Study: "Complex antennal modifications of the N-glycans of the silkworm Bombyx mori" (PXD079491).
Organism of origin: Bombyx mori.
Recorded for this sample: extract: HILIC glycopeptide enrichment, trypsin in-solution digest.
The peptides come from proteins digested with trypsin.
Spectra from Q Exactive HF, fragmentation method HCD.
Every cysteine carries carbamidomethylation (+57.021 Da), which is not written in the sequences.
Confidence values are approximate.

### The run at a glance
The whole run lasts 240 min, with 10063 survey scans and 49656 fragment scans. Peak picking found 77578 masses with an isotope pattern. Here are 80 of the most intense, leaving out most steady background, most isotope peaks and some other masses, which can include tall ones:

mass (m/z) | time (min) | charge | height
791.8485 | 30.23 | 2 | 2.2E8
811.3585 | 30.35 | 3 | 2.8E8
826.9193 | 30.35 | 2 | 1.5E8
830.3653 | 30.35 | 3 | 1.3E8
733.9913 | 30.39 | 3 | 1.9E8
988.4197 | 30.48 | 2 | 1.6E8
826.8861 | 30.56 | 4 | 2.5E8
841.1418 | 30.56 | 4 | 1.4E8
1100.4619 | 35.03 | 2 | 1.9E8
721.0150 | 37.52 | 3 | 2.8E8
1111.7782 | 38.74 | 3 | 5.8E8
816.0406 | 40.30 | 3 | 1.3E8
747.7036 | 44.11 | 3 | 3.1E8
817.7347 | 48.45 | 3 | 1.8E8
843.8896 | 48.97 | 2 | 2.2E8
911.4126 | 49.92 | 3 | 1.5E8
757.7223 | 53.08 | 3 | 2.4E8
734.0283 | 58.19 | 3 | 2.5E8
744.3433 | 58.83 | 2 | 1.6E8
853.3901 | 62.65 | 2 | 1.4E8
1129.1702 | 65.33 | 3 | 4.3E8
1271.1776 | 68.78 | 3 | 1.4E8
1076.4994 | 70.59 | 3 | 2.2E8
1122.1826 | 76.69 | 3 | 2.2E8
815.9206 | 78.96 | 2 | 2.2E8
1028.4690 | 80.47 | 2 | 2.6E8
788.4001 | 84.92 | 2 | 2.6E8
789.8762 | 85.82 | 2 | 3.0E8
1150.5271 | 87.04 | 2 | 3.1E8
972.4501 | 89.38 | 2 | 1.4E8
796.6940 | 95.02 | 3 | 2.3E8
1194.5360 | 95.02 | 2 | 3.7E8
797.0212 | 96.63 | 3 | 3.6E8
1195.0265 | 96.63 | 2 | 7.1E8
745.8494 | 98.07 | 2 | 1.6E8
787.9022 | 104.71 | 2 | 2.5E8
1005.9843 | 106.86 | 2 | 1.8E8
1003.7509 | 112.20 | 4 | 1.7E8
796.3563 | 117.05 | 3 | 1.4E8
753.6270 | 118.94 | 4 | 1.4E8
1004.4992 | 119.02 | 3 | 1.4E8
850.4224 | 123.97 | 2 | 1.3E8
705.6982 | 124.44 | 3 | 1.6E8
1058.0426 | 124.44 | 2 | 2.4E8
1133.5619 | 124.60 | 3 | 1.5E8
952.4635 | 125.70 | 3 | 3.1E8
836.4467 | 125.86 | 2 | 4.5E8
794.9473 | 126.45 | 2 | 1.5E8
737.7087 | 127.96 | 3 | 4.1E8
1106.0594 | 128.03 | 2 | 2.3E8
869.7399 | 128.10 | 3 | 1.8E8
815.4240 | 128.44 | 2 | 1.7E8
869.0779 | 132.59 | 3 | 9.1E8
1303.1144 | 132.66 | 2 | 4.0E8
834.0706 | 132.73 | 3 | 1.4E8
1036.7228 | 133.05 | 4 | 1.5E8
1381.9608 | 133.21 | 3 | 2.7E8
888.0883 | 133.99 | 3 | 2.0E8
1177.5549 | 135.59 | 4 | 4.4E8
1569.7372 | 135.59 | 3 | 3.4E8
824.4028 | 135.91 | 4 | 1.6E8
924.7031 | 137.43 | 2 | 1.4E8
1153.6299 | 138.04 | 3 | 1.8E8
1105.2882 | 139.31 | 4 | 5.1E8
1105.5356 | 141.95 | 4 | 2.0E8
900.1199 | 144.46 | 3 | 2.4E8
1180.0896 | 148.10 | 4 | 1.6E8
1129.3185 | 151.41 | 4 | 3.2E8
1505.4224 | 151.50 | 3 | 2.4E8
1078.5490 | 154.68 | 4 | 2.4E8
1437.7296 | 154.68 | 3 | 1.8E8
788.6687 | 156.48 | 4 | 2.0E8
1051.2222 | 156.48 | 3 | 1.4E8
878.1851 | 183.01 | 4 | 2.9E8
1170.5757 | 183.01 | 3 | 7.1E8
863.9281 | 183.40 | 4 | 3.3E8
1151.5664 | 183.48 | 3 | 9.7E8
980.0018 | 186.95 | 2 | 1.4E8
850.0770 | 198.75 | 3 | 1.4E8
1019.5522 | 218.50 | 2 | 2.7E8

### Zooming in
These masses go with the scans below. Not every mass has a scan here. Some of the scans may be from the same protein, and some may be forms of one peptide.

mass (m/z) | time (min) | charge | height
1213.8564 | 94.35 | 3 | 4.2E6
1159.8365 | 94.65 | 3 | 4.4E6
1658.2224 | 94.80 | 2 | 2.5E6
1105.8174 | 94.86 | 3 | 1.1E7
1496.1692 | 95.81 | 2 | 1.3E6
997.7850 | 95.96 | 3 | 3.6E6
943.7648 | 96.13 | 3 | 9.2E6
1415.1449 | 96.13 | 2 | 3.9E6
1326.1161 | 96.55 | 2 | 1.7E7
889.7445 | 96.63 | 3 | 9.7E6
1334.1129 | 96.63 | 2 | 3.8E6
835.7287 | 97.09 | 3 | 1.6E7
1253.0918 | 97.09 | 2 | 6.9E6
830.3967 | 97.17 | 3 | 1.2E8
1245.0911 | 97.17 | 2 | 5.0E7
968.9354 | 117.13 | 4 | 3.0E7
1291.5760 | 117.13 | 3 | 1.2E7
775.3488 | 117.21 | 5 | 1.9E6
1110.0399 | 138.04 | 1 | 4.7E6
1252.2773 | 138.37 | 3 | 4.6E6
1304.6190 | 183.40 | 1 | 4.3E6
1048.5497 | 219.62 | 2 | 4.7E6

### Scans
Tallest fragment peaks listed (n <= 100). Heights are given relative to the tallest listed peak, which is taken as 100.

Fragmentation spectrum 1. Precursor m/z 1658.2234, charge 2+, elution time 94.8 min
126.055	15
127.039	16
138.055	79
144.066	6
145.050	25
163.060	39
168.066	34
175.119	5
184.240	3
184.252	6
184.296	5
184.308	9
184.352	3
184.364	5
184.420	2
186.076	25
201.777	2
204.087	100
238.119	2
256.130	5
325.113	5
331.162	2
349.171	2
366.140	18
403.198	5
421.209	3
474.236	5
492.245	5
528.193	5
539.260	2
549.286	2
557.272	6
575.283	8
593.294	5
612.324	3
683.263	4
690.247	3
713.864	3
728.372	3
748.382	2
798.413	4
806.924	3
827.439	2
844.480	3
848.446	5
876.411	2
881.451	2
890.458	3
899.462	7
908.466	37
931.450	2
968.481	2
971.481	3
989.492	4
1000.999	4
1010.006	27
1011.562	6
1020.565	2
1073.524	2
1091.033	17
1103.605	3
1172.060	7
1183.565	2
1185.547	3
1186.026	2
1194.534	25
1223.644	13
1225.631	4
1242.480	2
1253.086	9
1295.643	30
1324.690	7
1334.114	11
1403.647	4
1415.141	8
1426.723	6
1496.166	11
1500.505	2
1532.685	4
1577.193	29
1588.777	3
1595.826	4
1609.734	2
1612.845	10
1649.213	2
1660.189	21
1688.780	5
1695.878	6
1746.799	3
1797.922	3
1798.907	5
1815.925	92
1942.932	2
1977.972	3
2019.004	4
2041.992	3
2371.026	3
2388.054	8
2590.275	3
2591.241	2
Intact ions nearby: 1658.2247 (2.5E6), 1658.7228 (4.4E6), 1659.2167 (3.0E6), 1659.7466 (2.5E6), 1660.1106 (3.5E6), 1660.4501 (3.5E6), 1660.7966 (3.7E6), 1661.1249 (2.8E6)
Potential peptides:
  ATTFATPDAIVHVN[Glycan:HexNAc2Hex8]R [90%]
From: Hemolin (A0A8R2R6D9)
Peaks accounted for:
y1 175.119
y9 1020.565
b4 421.209
b5 492.245
b6 593.294
b9 876.411
b10 989.492
b12 1225.631
b13 1324.690
y10-H2O 1103.605
b3-H2O 256.130
b4-H2O 403.198
b5-H2O 474.236
b6-H2O 575.283
b10-H2O 971.481
HexNAc fragment 138.055
HexNAc fragment 144.066
HexNAc-2H2O 168.066
HexNAc-H2O 186.076
HexNAc 204.087
HexHexNAc 366.140
Hex2HexNAc 528.193
Y0 2+ 806.924
Y1 2+ 908.466
Y2 2+ 1010.006
Y3 2+ 1091.033
Y4 2+ 1172.060
Y5 2+ 1253.086
Y0 1612.845
Y1 1815.925
Y2 2019.004

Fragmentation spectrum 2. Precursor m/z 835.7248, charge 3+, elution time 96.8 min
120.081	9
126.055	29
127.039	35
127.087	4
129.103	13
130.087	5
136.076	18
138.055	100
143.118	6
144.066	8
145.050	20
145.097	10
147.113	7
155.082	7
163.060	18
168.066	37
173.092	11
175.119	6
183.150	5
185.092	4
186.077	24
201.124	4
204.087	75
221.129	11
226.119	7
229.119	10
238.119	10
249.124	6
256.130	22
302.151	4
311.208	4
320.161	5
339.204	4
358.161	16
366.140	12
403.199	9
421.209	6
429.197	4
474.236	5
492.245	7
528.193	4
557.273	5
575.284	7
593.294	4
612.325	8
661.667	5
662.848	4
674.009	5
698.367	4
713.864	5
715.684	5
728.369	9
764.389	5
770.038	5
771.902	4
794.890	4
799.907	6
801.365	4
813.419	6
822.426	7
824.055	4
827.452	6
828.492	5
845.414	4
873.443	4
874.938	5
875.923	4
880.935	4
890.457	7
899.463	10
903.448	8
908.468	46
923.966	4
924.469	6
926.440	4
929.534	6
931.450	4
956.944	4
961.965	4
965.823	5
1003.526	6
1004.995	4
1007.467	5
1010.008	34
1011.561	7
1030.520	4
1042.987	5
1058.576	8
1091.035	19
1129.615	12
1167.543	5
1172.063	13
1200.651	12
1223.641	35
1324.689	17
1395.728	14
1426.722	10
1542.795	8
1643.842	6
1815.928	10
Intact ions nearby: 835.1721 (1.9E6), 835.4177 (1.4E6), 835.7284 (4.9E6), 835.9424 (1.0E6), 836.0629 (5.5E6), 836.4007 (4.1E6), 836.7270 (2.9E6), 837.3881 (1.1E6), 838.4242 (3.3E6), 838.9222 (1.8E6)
Potential peptides:
  ATTFATPDAIVHVN[Glycan:HexNAc2Hex3]R [90%]
From: Hemolin (A0A8R2R6D9)
Peaks accounted for:
y1 175.119
b2 173.092
b4 421.209
b5 492.245
b6 593.294
b13 1324.689
b13 2+ 662.848
y9-NH3 1003.526
b2-H2O 155.082
b3-H2O 256.130
b4-H2O 403.199
b5-H2O 474.236
b6-H2O 575.284
a2 145.097
HexNAc fragment 138.055
HexNAc fragment 144.066
HexNAc-2H2O 168.066
HexNAc-H2O 186.077
HexNAc 204.087
HexHexNAc 366.140
Hex2HexNAc 528.193
Y1 2+ 908.468
Y2 2+ 1010.008
Y3 2+ 1091.035
Y4 2+ 1172.063
Y1 1815.928
int TF-CO 221.129
int TF 249.124
int TFA-H2O 302.151
int TFA 320.161
imm. F 120.081

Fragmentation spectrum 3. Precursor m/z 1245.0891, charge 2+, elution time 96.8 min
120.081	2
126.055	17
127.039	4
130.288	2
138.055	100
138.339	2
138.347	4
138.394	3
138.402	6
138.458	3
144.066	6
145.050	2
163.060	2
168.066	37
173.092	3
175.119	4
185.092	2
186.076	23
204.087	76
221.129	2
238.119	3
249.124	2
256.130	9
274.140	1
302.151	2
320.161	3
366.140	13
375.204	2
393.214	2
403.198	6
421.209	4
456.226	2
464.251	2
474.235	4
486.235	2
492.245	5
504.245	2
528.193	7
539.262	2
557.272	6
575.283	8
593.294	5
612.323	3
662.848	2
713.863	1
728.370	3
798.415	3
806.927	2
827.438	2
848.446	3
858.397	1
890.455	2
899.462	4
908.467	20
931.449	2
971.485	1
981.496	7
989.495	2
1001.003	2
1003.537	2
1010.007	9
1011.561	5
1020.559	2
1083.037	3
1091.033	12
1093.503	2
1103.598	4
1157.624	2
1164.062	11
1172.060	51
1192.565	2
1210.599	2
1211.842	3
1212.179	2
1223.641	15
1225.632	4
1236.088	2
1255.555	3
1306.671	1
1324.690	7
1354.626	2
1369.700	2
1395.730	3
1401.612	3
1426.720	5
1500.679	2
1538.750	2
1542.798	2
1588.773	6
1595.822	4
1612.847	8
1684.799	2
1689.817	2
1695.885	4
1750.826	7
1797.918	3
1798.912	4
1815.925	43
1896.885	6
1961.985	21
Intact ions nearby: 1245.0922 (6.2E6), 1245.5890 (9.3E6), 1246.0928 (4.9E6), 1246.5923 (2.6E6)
Potential peptides:
  ATTFATPDAIVHVN[Glycan:HexNAc2Hex2Fuc1]R [90%]
From: Hemolin (A0A8R2R6D9)
Peaks accounted for:
y1 175.119
y9 1020.559
b2 173.092
b3 274.140
b4 421.209
b5 492.245
b6 593.294
b10 989.495
b12 1225.632
b13 1324.690
b13 2+ 662.848
y9-NH3 1003.537
y10-H2O 1103.598
b3-H2O 256.130
b4-H2O 403.198
b5-H2O 474.235
b6-H2O 575.283
b9-H2O 858.397
b10-H2O 971.485
b13-H2O 1306.671
a4 393.214
a5 464.251
HexNAc fragment 138.055
HexNAc fragment 144.066
HexNAc-2H2O 168.066
HexNAc-H2O 186.076
HexNAc 204.087
HexHexNAc 366.140
Hex2HexNAc 528.193
Y0 2+ 806.927
Y1 2+ 908.467
Y1+Fuc 2+ 981.496
Y2 2+ 1010.007
Y2+Fuc 2+ 1083.037
Y3 2+ 1091.033
Y4 2+ 1172.060
Y0 1612.847
Y1 1815.925
Y1+Fuc 1961.985
int TF-CO 221.129
int TF 249.124
int TFA-H2O 302.151
int TFA 320.161
imm. F 120.081

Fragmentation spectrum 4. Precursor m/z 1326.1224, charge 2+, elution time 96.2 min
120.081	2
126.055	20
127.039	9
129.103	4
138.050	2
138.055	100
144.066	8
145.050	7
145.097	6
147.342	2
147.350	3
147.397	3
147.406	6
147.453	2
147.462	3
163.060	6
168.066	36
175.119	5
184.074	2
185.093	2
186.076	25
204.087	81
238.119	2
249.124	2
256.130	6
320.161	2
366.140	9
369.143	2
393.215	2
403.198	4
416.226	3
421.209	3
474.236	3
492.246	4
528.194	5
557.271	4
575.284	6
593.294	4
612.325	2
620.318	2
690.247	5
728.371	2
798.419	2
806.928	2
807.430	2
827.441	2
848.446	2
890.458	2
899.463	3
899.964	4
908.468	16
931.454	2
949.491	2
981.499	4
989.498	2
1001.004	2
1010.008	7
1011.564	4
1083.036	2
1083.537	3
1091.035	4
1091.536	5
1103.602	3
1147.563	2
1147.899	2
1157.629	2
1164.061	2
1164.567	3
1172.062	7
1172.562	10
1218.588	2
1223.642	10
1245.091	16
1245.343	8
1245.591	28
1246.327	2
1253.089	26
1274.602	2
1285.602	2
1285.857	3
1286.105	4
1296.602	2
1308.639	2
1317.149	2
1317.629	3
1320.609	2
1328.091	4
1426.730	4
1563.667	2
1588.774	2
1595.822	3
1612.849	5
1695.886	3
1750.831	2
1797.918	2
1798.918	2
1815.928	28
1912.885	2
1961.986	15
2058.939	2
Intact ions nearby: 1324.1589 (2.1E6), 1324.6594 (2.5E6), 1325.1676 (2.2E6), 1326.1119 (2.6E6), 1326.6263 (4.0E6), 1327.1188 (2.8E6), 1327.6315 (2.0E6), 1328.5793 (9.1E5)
Potential peptides:
  ATTFATPDAIVHVN[Glycan:HexNAc2Hex3Fuc1]R [90%]
From: Hemolin (A0A8R2R6D9)
Peaks accounted for:
y1 175.119
b4 421.209
b5 492.246
b6 593.294
b10 989.498
y10-H2O 1103.602
b3-H2O 256.130
b4-H2O 403.198
b5-H2O 474.236
b6-H2O 575.284
a2 145.097
a4 393.215
HexNAc fragment 138.055
HexNAc fragment 144.066
HexNAc-2H2O 168.066
HexNAc-H2O 186.076
HexNAc 204.087
HexHexNAc 366.140
Hex2HexNAc 528.194
Y0 2+ 806.928
Y1 2+ 908.468
Y1+Fuc 2+ 981.499
Y2 2+ 1010.008
Y2+Fuc 2+ 1083.036
Y3 2+ 1091.035
Y4 2+ 1172.062
Y5 2+ 1253.089
Y0 1612.849
Y1 1815.928
Y1+Fuc 1961.986
int TF 249.124
int TFA 320.161
imm. F 120.081
Y0 2+ iso1 807.430
Y2+Fuc 2+ iso1 1083.537
Y3 2+ iso1 1091.536
Y4 2+ iso1 1172.562

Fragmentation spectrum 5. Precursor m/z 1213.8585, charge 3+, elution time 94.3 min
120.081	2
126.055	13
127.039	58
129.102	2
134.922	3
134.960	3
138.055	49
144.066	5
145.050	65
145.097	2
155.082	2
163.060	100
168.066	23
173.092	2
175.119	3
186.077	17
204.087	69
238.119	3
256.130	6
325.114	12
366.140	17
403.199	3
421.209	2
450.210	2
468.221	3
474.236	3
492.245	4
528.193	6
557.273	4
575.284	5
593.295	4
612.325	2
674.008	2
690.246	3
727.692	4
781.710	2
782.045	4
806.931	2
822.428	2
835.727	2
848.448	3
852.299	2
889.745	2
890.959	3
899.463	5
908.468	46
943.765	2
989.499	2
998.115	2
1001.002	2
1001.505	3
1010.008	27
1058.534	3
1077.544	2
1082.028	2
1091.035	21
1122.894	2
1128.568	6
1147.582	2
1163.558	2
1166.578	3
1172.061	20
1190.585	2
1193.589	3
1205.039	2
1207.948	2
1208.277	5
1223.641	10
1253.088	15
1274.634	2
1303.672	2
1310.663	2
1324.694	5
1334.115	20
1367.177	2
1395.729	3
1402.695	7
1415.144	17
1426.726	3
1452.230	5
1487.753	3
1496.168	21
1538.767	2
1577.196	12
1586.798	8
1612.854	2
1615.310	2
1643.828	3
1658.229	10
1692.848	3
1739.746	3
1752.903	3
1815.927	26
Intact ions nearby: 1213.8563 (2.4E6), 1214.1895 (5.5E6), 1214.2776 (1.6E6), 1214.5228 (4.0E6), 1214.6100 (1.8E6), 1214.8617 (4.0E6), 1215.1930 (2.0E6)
Potential peptides:
  ATTFATPDAIVHVNR plus an N-glycan near 2027 Da; its composition is open [90%]
From: Hemolin (A0A8R2R6D9)
Peaks accounted for:
y1 175.119
b2 173.092
b4 421.209
b5 492.245
b6 593.295
b10 989.499
b13 1324.694
b2-H2O 155.082
b3-H2O 256.130
b4-H2O 403.199
b5-H2O 474.236
b6-H2O 575.284
a2 145.097
HexNAc fragment 138.055
HexNAc fragment 144.066
HexNAc-2H2O 168.066
HexNAc-H2O 186.077
HexNAc 204.087
HexHexNAc 366.140
Hex2HexNAc 528.193
Y3 3+ 727.692
Y4 3+ 781.710
Y0 2+ 806.931
Y5 3+ 835.727
Y1 2+ 908.468
Y2 2+ 1010.008
Y3 2+ 1091.035
Y4 2+ 1172.061
Y5 2+ 1253.088
Y0 1612.854
Y1 1815.927
imm. F 120.081
Y4 3+ iso1 782.045

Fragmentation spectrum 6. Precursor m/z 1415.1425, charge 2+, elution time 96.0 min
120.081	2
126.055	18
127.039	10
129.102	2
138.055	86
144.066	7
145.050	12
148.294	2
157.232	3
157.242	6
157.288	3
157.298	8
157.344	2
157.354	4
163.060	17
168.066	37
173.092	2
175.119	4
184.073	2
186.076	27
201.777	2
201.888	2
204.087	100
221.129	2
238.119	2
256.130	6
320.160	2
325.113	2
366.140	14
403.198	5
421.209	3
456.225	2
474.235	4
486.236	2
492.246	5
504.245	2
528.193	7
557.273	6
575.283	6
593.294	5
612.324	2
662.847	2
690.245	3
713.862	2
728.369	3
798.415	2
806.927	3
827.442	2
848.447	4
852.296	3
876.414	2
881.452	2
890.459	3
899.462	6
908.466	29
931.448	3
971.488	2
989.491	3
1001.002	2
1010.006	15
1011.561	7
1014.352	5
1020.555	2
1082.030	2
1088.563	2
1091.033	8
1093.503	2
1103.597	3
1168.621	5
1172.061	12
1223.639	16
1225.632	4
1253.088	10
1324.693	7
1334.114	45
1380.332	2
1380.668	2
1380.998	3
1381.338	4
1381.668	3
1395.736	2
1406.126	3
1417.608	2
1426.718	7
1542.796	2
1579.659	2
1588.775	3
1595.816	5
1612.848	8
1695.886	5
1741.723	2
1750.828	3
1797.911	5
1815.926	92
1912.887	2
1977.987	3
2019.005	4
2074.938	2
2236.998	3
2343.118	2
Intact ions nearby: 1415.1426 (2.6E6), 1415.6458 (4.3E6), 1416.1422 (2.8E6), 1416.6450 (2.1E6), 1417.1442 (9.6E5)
Potential peptides:
  ATTFATPDAIVHVN[Glycan:HexNAc2Hex5]R [90%]
From: Hemolin (A0A8R2R6D9)
Peaks accounted for:
y1 175.119
y9 1020.555
b2 173.092
b4 421.209
b5 492.246
b6 593.294
b9 876.414
b10 989.491
b11 1088.563
b12 1225.632
b13 1324.693
b13 2+ 662.847
y10-H2O 1103.597
b3-H2O 256.130
b4-H2O 403.198
b5-H2O 474.235
b6-H2O 575.283
b10-H2O 971.488
HexNAc fragment 138.055
HexNAc fragment 144.066
HexNAc-2H2O 168.066
HexNAc-H2O 186.076
HexNAc 204.087
HexHexNAc 366.140
Hex2HexNAc 528.193
Y0 2+ 806.927
Y1 2+ 908.466
Y2 2+ 1010.006
Y3 2+ 1091.033
Y4 2+ 1172.061
Y5 2+ 1253.088
Y0 1612.848
Y1 1815.926
Y2 2019.005
Y4 2343.118
int TFA 320.160
imm. F 120.081

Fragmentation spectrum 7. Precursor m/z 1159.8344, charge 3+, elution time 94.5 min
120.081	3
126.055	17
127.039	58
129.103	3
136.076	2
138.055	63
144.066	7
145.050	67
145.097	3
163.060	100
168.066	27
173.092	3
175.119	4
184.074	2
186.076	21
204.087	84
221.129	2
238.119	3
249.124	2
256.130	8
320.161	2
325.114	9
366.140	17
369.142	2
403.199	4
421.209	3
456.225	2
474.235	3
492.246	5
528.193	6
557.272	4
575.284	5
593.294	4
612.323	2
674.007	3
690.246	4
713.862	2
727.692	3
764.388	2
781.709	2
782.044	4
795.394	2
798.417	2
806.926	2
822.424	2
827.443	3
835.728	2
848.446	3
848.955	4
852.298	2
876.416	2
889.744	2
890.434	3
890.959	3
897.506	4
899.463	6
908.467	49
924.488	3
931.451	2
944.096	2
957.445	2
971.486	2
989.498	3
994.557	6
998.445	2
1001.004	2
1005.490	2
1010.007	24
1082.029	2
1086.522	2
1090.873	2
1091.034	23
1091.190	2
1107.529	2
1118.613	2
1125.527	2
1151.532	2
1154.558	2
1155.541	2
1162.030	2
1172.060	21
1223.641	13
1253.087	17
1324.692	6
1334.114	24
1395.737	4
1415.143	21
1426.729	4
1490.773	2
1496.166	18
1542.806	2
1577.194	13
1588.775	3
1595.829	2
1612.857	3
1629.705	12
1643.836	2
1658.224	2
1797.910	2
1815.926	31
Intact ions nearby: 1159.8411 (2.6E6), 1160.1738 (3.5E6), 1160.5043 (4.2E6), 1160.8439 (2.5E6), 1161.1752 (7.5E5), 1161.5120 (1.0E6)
Potential peptides:
  ATTFATPDAIVHVN[Glycan:HexNAc2Hex9]R [90%]
From: Hemolin (A0A8R2R6D9)
Peaks accounted for:
y1 175.119
b2 173.092
b4 421.209
b5 492.246
b6 593.294
b9 876.416
b10 989.498
b13 1324.692
b3-H2O 256.130
b4-H2O 403.199
b5-H2O 474.235
b6-H2O 575.284
b10-H2O 971.486
a2 145.097
HexNAc fragment 138.055
HexNAc fragment 144.066
HexNAc-2H2O 168.066
HexNAc-H2O 186.076
HexNAc 204.087
HexHexNAc 366.140
Hex2HexNAc 528.193
Y3 3+ 727.692
Y4 3+ 781.709
Y0 2+ 806.926
Y5 3+ 835.728
Y1 2+ 908.467
Y2 2+ 1010.007
Y3 2+ 1091.034
Y4 2+ 1172.060
Y5 2+ 1253.087
Y0 1612.857
Y1 1815.926
int TF-CO 221.129
int TF 249.124
int TFA 320.161
imm. F 120.081
Y4 3+ iso1 782.044

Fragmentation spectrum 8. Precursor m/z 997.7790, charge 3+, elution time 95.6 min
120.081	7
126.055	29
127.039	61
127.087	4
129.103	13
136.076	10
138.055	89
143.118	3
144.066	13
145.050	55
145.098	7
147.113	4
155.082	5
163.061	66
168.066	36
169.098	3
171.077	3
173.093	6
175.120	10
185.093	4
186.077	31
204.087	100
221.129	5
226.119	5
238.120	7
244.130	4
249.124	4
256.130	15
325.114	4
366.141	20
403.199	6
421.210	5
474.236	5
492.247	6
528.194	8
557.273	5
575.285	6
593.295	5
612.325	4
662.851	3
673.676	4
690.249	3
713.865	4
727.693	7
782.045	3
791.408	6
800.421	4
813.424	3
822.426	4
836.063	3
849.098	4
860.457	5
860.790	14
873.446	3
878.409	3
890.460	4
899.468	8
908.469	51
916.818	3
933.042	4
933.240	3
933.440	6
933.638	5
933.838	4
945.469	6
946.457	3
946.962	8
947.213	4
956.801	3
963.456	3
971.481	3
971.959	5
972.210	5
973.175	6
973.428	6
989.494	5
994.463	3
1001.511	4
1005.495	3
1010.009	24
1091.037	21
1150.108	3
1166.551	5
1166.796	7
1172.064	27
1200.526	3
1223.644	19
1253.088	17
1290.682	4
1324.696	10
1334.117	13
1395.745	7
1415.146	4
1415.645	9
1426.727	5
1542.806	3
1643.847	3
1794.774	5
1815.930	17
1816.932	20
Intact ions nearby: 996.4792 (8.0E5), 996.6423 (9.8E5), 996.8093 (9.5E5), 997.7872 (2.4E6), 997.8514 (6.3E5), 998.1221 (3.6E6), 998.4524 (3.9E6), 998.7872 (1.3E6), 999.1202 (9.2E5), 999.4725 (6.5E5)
Potential peptides:
  ATTFATPDAIVHVN[Glycan:HexNAc2Hex6]R [90%]
From: Hemolin (A0A8R2R6D9)
Peaks accounted for:
y1 175.120
b2 173.093
b4 421.210
b5 492.247
b6 593.295
b10 989.494
b13 1324.696
b13 2+ 662.851
b2-H2O 155.082
b3-H2O 256.130
b4-H2O 403.199
b5-H2O 474.236
b6-H2O 575.285
b10-H2O 971.481
a2 145.098
HexNAc fragment 138.055
HexNAc fragment 144.066
HexNAc-2H2O 168.066
HexNAc-H2O 186.077
HexNAc 204.087
HexHexNAc 366.141
Hex2HexNAc 528.194
Y2 3+ 673.676
Y3 3+ 727.693
Y1 2+ 908.469
Y2 2+ 1010.009
Y3 2+ 1091.037
Y4 2+ 1172.064
Y5 2+ 1253.088
Y1 1815.930
int TF-CO 221.129
int TF 249.124
imm. F 120.081
Y1 iso1 1816.932

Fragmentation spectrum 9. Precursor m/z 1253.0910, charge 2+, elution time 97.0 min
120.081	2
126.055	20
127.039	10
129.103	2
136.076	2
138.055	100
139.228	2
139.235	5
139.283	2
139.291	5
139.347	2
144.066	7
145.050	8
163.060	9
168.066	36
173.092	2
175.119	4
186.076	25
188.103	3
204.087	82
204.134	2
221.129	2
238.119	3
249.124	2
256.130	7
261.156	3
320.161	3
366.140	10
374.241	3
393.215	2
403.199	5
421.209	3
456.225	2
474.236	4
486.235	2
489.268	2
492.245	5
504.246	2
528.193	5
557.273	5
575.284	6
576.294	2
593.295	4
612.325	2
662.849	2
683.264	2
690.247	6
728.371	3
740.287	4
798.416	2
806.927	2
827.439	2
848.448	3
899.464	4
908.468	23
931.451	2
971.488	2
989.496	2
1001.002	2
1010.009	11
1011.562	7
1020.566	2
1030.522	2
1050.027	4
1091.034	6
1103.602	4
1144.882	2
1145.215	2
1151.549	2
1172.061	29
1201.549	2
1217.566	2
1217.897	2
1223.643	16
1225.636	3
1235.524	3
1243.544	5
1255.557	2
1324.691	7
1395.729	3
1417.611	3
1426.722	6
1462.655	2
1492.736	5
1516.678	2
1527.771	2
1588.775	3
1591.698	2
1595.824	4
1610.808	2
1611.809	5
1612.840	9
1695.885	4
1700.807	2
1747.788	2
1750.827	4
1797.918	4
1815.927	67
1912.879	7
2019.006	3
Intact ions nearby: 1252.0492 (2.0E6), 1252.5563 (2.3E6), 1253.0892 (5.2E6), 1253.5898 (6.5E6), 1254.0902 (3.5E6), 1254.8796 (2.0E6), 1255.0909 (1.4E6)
Potential peptides:
  ATTFATPDAIVHVN[Glycan:HexNAc2Hex3]R [90%]
From: Hemolin (A0A8R2R6D9)
Peaks accounted for:
y1 175.119
y9 1020.566
b2 173.092
b4 421.209
b5 492.245
b6 593.295
b10 989.496
b13 1324.691
b13 2+ 662.849
y10-H2O 1103.602
b3-H2O 256.130
b4-H2O 403.199
b5-H2O 474.236
b6-H2O 575.284
b10-H2O 971.488
a4 393.215
HexNAc fragment 138.055
HexNAc fragment 144.066
HexNAc-2H2O 168.066
HexNAc-H2O 186.076
HexNAc 204.087
HexHexNAc 366.140
Hex2HexNAc 528.193
Y0 2+ 806.927
Y1 2+ 908.468
Y2 2+ 1010.009
Y3 2+ 1091.034
Y4 2+ 1172.061
Y0 1612.840
Y1 1815.927
Y2 2019.006
int TF-CO 221.129
int TF 249.124
int TFA 320.161
imm. F 120.081

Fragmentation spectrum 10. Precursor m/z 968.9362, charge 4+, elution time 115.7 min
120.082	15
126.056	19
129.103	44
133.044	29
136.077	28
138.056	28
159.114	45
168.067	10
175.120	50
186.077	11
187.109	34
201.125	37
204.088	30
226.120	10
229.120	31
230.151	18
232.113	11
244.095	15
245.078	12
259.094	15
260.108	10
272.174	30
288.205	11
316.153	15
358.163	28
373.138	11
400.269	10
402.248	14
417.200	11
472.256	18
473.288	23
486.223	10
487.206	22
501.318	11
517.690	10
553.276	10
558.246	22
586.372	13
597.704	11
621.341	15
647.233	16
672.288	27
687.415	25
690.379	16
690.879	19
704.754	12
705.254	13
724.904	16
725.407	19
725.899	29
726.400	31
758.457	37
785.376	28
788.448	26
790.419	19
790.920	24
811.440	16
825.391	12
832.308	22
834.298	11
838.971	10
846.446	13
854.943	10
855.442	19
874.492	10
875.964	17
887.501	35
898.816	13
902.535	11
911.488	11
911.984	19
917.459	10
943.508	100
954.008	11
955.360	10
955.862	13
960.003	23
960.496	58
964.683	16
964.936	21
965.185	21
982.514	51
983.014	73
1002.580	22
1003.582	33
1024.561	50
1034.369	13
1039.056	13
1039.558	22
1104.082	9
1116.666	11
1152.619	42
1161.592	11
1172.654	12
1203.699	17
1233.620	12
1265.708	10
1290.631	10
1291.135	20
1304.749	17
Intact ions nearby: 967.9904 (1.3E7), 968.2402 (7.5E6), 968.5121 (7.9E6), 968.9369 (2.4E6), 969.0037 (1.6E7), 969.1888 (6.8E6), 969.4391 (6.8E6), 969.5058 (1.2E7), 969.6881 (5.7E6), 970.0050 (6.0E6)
Potential peptides:
  SFHCDGQSDCVDGSDEIGCAQVYITKPPQPSYVR [90%]
From: Hemolin (A0A8R2R6D9)
Peaks accounted for:
y1 175.120
y5 621.341
y7 846.446
y8 943.508
y8 2+ 472.256
y10 1172.654
y12 2+ 724.904
y16 2+ 954.008
y17 2+ 982.514
y18 2+ 1039.056
y23 2+ 1290.631
b5 647.233
b7 832.308
b9 1034.369
b9 2+ 517.690
b10 2+ 597.704
b12 2+ 704.754
b15 2+ 834.298
b16 2+ 898.816
b17 2+ 955.360
precursor-NH3 4+ 964.683
imm. F 120.082
imm. C(cam) 133.044
imm. Y 136.077
b12 2+ iso1 705.254
y12 2+ iso1 725.407
b17 2+ iso1 955.862
precursor-NH3 4+ iso1 964.936
precursor-NH3 4+ iso2 965.185
y17 2+ iso1 983.014
y18 2+ iso1 1039.558
y23 2+ iso1 1291.135
Probable second peptide in the scan: DLEEANIQHEATLANLR, charge 2, m/z 969.00; its peaks: b2 229.120, y2 288.205, b3 358.163, y3 402.248, y4 473.288, b4 487.206, b5 558.246, y5 586.372, b6 672.288, y7 758.457, b7 785.376, y8 887.501, y9 1024.561, y10 1152.619, y11 1265.708

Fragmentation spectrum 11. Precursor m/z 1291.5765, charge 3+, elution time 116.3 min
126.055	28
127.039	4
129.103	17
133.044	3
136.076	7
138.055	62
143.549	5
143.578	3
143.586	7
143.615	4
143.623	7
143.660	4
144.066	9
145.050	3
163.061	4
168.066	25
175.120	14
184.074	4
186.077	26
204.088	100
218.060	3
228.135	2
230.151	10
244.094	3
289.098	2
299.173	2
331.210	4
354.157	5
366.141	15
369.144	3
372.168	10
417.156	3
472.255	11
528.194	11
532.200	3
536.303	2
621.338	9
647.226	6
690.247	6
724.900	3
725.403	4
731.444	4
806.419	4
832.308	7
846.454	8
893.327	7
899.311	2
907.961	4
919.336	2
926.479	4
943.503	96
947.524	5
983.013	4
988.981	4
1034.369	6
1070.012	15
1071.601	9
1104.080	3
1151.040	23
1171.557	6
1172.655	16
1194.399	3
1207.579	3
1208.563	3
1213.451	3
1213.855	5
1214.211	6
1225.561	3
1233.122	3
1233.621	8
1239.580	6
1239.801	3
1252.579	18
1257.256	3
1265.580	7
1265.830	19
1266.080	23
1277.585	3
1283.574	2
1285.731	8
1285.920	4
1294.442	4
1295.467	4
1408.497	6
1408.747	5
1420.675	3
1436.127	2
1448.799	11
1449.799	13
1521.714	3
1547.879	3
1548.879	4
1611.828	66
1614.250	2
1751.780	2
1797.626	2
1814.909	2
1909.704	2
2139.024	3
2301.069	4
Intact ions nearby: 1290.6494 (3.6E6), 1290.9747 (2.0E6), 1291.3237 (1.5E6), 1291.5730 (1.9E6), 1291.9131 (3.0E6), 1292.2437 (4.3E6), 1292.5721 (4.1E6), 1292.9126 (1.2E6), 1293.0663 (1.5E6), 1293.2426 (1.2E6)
The same neutral mass as scan 10, in a different charge state. Shared peaks include that scan's b9, y1, y5, y7, y8, y8 2+, y10 and y12 2+.
Potential peptides:
  SFHCDGQSDCVDGSDEIGCAQVYITKPPQPSYVR [99%]
From: Hemolin (A0A8R2R6D9)
Peaks accounted for:
y1 175.120
y5 621.338
y7 846.454
y8 943.503
y8 2+ 472.255
y9 1071.601
y9 2+ 536.303
y10 1172.655
y11 1285.731
y12 1448.799
y12 2+ 724.900
y22 2+ 1233.122
b3 372.168
b4 532.200
b5 647.226
b7 832.308
b8 919.336
b9 1034.369
b10 1194.399
b12 1408.497
b17 1909.704
y8-NH3 926.479
b3-H2O 354.157
int GCA 289.098
int AQV 299.173
int GCAQ 417.156
imm. C(cam) 133.044
imm. Y 136.076
y12 2+ iso1 725.403
y22 2+ iso1 1233.621
y12 iso1 1449.799

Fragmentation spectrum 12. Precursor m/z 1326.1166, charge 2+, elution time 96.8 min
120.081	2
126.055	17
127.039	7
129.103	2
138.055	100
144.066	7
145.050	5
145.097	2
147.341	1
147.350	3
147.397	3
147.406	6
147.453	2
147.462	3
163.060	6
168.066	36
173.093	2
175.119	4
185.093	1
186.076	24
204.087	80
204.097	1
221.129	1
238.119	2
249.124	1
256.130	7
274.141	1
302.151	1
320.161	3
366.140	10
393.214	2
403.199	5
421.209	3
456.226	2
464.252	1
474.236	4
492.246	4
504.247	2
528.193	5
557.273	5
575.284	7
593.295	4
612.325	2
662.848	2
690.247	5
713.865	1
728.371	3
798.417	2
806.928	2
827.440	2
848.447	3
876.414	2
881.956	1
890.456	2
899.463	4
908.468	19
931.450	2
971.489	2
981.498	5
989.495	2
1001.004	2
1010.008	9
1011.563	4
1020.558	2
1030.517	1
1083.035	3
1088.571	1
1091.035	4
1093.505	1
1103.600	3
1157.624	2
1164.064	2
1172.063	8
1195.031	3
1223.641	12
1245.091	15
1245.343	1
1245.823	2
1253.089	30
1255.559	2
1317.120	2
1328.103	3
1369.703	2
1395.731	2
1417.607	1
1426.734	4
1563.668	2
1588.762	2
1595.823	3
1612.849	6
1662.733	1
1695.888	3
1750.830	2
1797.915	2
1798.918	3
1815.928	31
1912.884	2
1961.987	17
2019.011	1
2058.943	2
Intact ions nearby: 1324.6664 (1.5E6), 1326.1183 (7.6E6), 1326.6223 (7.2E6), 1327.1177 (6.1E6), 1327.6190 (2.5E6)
Potential peptides:
  ATTFATPDAIVHVN[Glycan:HexNAc2Hex3Fuc1]R [90%]
From: Hemolin (A0A8R2R6D9)
Peaks accounted for:
y1 175.119
y9 1020.558
b2 173.093
b3 274.141
b4 421.209
b5 492.246
b6 593.295
b9 876.414
b10 989.495
b11 1088.571
b13 2+ 662.848
y10-H2O 1103.600
b3-H2O 256.130
b4-H2O 403.199
b5-H2O 474.236
b6-H2O 575.284
b10-H2O 971.489
a2 145.097
a4 393.214
a5 464.252
HexNAc fragment 138.055
HexNAc fragment 144.066
HexNAc-2H2O 168.066
HexNAc-H2O 186.076
HexNAc 204.087
HexHexNAc 366.140
Hex2HexNAc 528.193
Y0 2+ 806.928
Y1 2+ 908.468
Y1+Fuc 2+ 981.498
Y2 2+ 1010.008
Y2+Fuc 2+ 1083.035
Y3 2+ 1091.035
Y4 2+ 1172.063
Y5 2+ 1253.089
Y0 1612.849
Y1 1815.928
Y1+Fuc 1961.987
Y2 2019.011
int TF-CO 221.129
int TF 249.124
int TFA-H2O 302.151
int TFA 320.161
imm. F 120.081

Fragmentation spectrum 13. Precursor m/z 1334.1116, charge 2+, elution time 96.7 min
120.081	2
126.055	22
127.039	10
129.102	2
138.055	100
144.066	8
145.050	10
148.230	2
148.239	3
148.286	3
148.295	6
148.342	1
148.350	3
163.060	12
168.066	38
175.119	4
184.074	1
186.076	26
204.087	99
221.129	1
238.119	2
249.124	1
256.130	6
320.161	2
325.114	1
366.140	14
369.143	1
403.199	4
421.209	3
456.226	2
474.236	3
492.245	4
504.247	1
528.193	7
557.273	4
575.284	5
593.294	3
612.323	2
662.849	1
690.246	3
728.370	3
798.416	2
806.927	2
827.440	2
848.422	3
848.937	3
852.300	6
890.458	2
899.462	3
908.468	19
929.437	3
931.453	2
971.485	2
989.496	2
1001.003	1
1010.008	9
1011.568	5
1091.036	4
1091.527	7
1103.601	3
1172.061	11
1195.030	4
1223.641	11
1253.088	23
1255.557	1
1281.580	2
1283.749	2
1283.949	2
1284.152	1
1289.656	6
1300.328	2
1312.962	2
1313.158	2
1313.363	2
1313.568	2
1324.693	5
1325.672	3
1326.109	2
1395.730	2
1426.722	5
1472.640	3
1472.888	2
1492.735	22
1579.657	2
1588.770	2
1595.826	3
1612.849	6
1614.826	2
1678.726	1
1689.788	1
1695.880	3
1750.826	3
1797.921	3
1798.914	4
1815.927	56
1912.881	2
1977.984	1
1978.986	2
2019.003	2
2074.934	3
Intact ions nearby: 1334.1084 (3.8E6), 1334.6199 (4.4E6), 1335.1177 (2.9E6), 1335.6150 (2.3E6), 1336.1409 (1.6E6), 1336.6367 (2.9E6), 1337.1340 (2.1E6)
Potential peptides:
  ATTFATPDAIVHVN[Glycan:HexNAc2Hex4]R [90%]
From: Hemolin (A0A8R2R6D9)
Peaks accounted for:
y1 175.119
b4 421.209
b5 492.245
b6 593.294
b10 989.496
b13 1324.693
b13 2+ 662.849
y10-H2O 1103.601
b3-H2O 256.130
b4-H2O 403.199
b5-H2O 474.236
b6-H2O 575.284
b10-H2O 971.485
HexNAc fragment 138.055
HexNAc fragment 144.066
HexNAc-2H2O 168.066
HexNAc-H2O 186.076
HexNAc 204.087
HexHexNAc 366.140
Hex2HexNAc 528.193
Y0 2+ 806.927
Y1 2+ 908.468
Y2 2+ 1010.008
Y3 2+ 1091.036
Y4 2+ 1172.061
Y5 2+ 1253.088
Y0 1612.849
Y1 1815.927
Y2 2019.003
int TF-CO 221.129
int TF 249.124
int TFA 320.161
imm. F 120.081

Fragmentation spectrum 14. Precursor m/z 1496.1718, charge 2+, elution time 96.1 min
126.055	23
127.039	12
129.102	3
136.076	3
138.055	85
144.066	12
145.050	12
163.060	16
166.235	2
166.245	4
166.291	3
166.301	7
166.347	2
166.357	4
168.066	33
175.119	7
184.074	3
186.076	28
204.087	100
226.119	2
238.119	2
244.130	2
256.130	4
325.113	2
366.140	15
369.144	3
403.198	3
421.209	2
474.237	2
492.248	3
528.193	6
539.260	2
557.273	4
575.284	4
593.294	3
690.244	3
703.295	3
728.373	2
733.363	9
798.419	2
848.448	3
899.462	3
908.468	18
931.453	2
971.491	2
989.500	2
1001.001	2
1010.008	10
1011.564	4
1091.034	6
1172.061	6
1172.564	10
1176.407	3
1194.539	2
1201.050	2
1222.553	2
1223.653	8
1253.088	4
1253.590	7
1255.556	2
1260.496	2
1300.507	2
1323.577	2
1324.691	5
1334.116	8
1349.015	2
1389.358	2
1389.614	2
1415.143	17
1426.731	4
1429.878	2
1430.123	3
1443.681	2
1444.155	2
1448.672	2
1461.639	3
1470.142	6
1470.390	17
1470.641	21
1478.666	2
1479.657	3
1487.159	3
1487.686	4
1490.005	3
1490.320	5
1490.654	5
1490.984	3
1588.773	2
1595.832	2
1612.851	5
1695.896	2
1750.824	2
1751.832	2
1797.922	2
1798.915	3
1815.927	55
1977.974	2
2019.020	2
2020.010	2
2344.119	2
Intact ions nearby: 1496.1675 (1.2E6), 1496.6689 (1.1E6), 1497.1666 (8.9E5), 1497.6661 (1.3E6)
Potential peptides:
  ATTFATPDAIVHVN[Glycan:HexNAc2Hex6]R [90%]
From: Hemolin (A0A8R2R6D9)
Peaks accounted for:
y1 175.119
b4 421.209
b5 492.248
b6 593.294
b10 989.500
b13 1324.691
b3-H2O 256.130
b4-H2O 403.198
b5-H2O 474.237
b6-H2O 575.284
b10-H2O 971.491
HexNAc fragment 138.055
HexNAc fragment 144.066
HexNAc-2H2O 168.066
HexNAc-H2O 186.076
HexNAc 204.087
HexHexNAc 366.140
Hex2HexNAc 528.193
Y1 2+ 908.468
Y2 2+ 1010.008
Y3 2+ 1091.034
Y4 2+ 1172.061
Y5 2+ 1253.088
Y0 1612.851
Y1 1815.927
Y2 2019.020
Y4 2+ iso1 1172.564
Y5 2+ iso1 1253.590
Y2 iso1 2020.010

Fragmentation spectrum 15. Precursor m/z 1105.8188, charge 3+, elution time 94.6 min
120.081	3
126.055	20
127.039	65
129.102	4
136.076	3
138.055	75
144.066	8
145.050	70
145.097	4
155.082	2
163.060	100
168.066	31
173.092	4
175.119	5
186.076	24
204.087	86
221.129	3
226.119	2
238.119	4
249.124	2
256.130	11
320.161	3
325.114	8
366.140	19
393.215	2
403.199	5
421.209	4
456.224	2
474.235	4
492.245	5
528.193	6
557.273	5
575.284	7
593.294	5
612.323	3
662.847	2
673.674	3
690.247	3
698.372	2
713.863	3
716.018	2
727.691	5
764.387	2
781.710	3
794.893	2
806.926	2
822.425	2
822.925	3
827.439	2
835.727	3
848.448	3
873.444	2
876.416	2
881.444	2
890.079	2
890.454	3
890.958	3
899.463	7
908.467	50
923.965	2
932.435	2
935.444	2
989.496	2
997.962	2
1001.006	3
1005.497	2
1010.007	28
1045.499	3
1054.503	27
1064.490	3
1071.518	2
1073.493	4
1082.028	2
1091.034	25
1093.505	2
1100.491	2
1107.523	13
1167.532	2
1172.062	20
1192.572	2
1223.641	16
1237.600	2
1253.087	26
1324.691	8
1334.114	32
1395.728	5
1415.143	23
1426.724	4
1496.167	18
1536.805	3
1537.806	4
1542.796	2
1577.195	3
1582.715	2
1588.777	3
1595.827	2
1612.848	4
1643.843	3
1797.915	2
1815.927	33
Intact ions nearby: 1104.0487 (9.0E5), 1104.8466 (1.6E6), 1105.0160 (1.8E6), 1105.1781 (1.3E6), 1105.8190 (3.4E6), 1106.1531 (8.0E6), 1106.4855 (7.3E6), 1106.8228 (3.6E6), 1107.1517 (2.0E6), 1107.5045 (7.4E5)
Potential peptides:
  ATTFATPDAIVHVN[Glycan:HexNAc2Hex8]R [90%]
From: Hemolin (A0A8R2R6D9)
Peaks accounted for:
y1 175.119
b2 173.092
b4 421.209
b5 492.245
b6 593.294
b9 876.416
b10 989.496
b13 1324.691
b13 2+ 662.847
b2-H2O 155.082
b3-H2O 256.130
b4-H2O 403.199
b5-H2O 474.235
b6-H2O 575.284
a2 145.097
a4 393.215
HexNAc fragment 138.055
HexNAc fragment 144.066
HexNAc-2H2O 168.066
HexNAc-H2O 186.076
HexNAc 204.087
HexHexNAc 366.140
Hex2HexNAc 528.193
Y2 3+ 673.674
Y3 3+ 727.691
Y4 3+ 781.710
Y0 2+ 806.926
Y5 3+ 835.727
Y1 2+ 908.467
Y2 2+ 1010.007
Y3 2+ 1091.034
Y4 2+ 1172.062
Y5 2+ 1253.087
Y0 1612.848
Y1 1815.927
int TF-CO 221.129
int TF 249.124
int TFA 320.161
imm. F 120.081

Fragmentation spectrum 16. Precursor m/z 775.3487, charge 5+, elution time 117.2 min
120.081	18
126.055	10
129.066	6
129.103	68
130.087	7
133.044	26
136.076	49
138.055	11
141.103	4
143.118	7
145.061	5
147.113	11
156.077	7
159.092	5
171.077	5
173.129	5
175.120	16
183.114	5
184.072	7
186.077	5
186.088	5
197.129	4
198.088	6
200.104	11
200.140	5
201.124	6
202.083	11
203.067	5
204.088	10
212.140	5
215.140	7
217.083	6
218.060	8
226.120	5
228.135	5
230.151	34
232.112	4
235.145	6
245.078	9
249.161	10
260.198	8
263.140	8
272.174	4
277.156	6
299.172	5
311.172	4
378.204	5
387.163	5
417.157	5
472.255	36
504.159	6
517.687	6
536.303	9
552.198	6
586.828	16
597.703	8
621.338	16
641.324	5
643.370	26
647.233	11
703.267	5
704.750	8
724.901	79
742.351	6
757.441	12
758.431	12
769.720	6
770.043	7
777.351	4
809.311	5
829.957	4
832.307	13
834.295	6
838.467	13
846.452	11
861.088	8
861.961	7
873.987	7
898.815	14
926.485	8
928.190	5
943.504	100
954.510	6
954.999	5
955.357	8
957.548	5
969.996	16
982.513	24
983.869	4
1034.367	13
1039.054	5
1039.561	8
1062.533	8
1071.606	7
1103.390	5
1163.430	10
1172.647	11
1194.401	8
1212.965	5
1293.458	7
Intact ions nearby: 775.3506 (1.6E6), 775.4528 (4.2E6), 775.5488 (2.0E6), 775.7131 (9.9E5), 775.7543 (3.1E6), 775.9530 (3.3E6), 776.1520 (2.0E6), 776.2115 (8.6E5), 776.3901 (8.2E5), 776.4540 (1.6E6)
The same neutral mass as scan 11, at another charge. The peaks in common include scan 11's y5, y7, y8, y8 2+, y9, y9 2+, y10 and y12 2+.
Potential peptides:
  SFHCDGQSDCVDGSDEIGCAQVYITKPPQPSYVR [99%]
From: Hemolin (A0A8R2R6D9)
Peaks accounted for:
y1 175.120
y5 621.338
y5 2+ 311.172
y7 846.452
y8 943.504
y8 2+ 472.255
y9 1071.606
y9 2+ 536.303
y10 1172.647
y10 2+ 586.828
y11 2+ 643.370
y12 2+ 724.901
y14 2+ 838.467
y15 2+ 873.987
y17 2+ 982.513
y18 2+ 1039.054
b5 647.233
b7 832.307
b9 1034.367
b9 2+ 517.687
b10 1194.401
b10 2+ 597.703
b11 1293.458
b12 2+ 704.750
b15 2+ 834.295
b16 2+ 898.815
b17 2+ 955.357
b18 2+ 983.869
b21 2+ 1163.430
b22 2+ 1212.965
y8-NH3 926.485
y14-NH3 2+ 829.957
int GS 145.061
int GQ 186.088
int IT-H2O 197.129
int AQ 200.104
int QV-CO 200.140
int SD 203.067
int TK-H2O 212.140
int IT 215.140
int DE-CO 217.083
int GC 218.060
int PQ 226.120
int QV 228.135
int TK 230.151
int VY-CO 235.145
int DE 245.078
int YI-CO 249.161
int VY 263.140
int YI 277.156
int AQV 299.172
int YIT 378.204
int GCAQ 417.157
imm. F 120.081
imm. C(cam) 133.044
imm. Y 136.076
y18 2+ iso1 1039.561

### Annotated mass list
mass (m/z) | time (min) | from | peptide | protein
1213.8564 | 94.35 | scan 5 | ATTFATPDAIVHVNR plus an N-glycan near 2027 Da; its composition is open | Hemolin (A0A8R2R6D9)
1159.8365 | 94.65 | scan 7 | ATTFATPDAIVHVN[Glycan:HexNAc2Hex9]R | Hemolin (A0A8R2R6D9)
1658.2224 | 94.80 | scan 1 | ATTFATPDAIVHVN[Glycan:HexNAc2Hex8]R | Hemolin (A0A8R2R6D9)
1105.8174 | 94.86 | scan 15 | ATTFATPDAIVHVN[Glycan:HexNAc2Hex8]R | Hemolin (A0A8R2R6D9)
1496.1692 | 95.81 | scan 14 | ATTFATPDAIVHVN[Glycan:HexNAc2Hex6]R | Hemolin (A0A8R2R6D9)
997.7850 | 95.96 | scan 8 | ATTFATPDAIVHVN[Glycan:HexNAc2Hex6]R | Hemolin (A0A8R2R6D9)
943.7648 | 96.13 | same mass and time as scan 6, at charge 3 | ATTFATPDAIVHVN[Glycan:HexNAc2Hex5]R | Hemolin (A0A8R2R6D9)
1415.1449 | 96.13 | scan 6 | ATTFATPDAIVHVN[Glycan:HexNAc2Hex5]R | Hemolin (A0A8R2R6D9)
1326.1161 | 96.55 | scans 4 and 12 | ATTFATPDAIVHVN[Glycan:HexNAc2Hex3Fuc1]R | Hemolin (A0A8R2R6D9)
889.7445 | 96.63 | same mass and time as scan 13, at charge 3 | ATTFATPDAIVHVN[Glycan:HexNAc2Hex4]R | Hemolin (A0A8R2R6D9)
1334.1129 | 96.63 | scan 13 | ATTFATPDAIVHVN[Glycan:HexNAc2Hex4]R | Hemolin (A0A8R2R6D9)
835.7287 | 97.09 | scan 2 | ATTFATPDAIVHVN[Glycan:HexNAc2Hex3]R | Hemolin (A0A8R2R6D9)
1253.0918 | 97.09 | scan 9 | ATTFATPDAIVHVN[Glycan:HexNAc2Hex3]R | Hemolin (A0A8R2R6D9)
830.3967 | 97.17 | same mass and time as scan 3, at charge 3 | ATTFATPDAIVHVN[Glycan:HexNAc2Hex2Fuc1]R | Hemolin (A0A8R2R6D9)
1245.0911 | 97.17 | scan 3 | ATTFATPDAIVHVN[Glycan:HexNAc2Hex2Fuc1]R | Hemolin (A0A8R2R6D9)
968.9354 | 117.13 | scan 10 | SFHCDGQSDCVDGSDEIGCAQVYITKPPQPSYVR | Hemolin (A0A8R2R6D9)
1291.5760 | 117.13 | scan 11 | SFHCDGQSDCVDGSDEIGCAQVYITKPPQPSYVR | Hemolin (A0A8R2R6D9)
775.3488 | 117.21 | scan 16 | SFHCDGQSDCVDGSDEIGCAQVYITKPPQPSYVR | Hemolin (A0A8R2R6D9)
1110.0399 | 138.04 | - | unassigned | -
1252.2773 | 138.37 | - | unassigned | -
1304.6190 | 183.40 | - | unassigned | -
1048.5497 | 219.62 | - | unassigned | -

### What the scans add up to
- Scans 1, 2, 3, 4, 5, 6, 7, 8, 9, 10, 11, 12, 13, 14, 15 and 16: 2 peptides of Hemolin (A0A8R2R6D9). These scans cover residues 1282-1315 and 1382-1396 of its 4079 residues.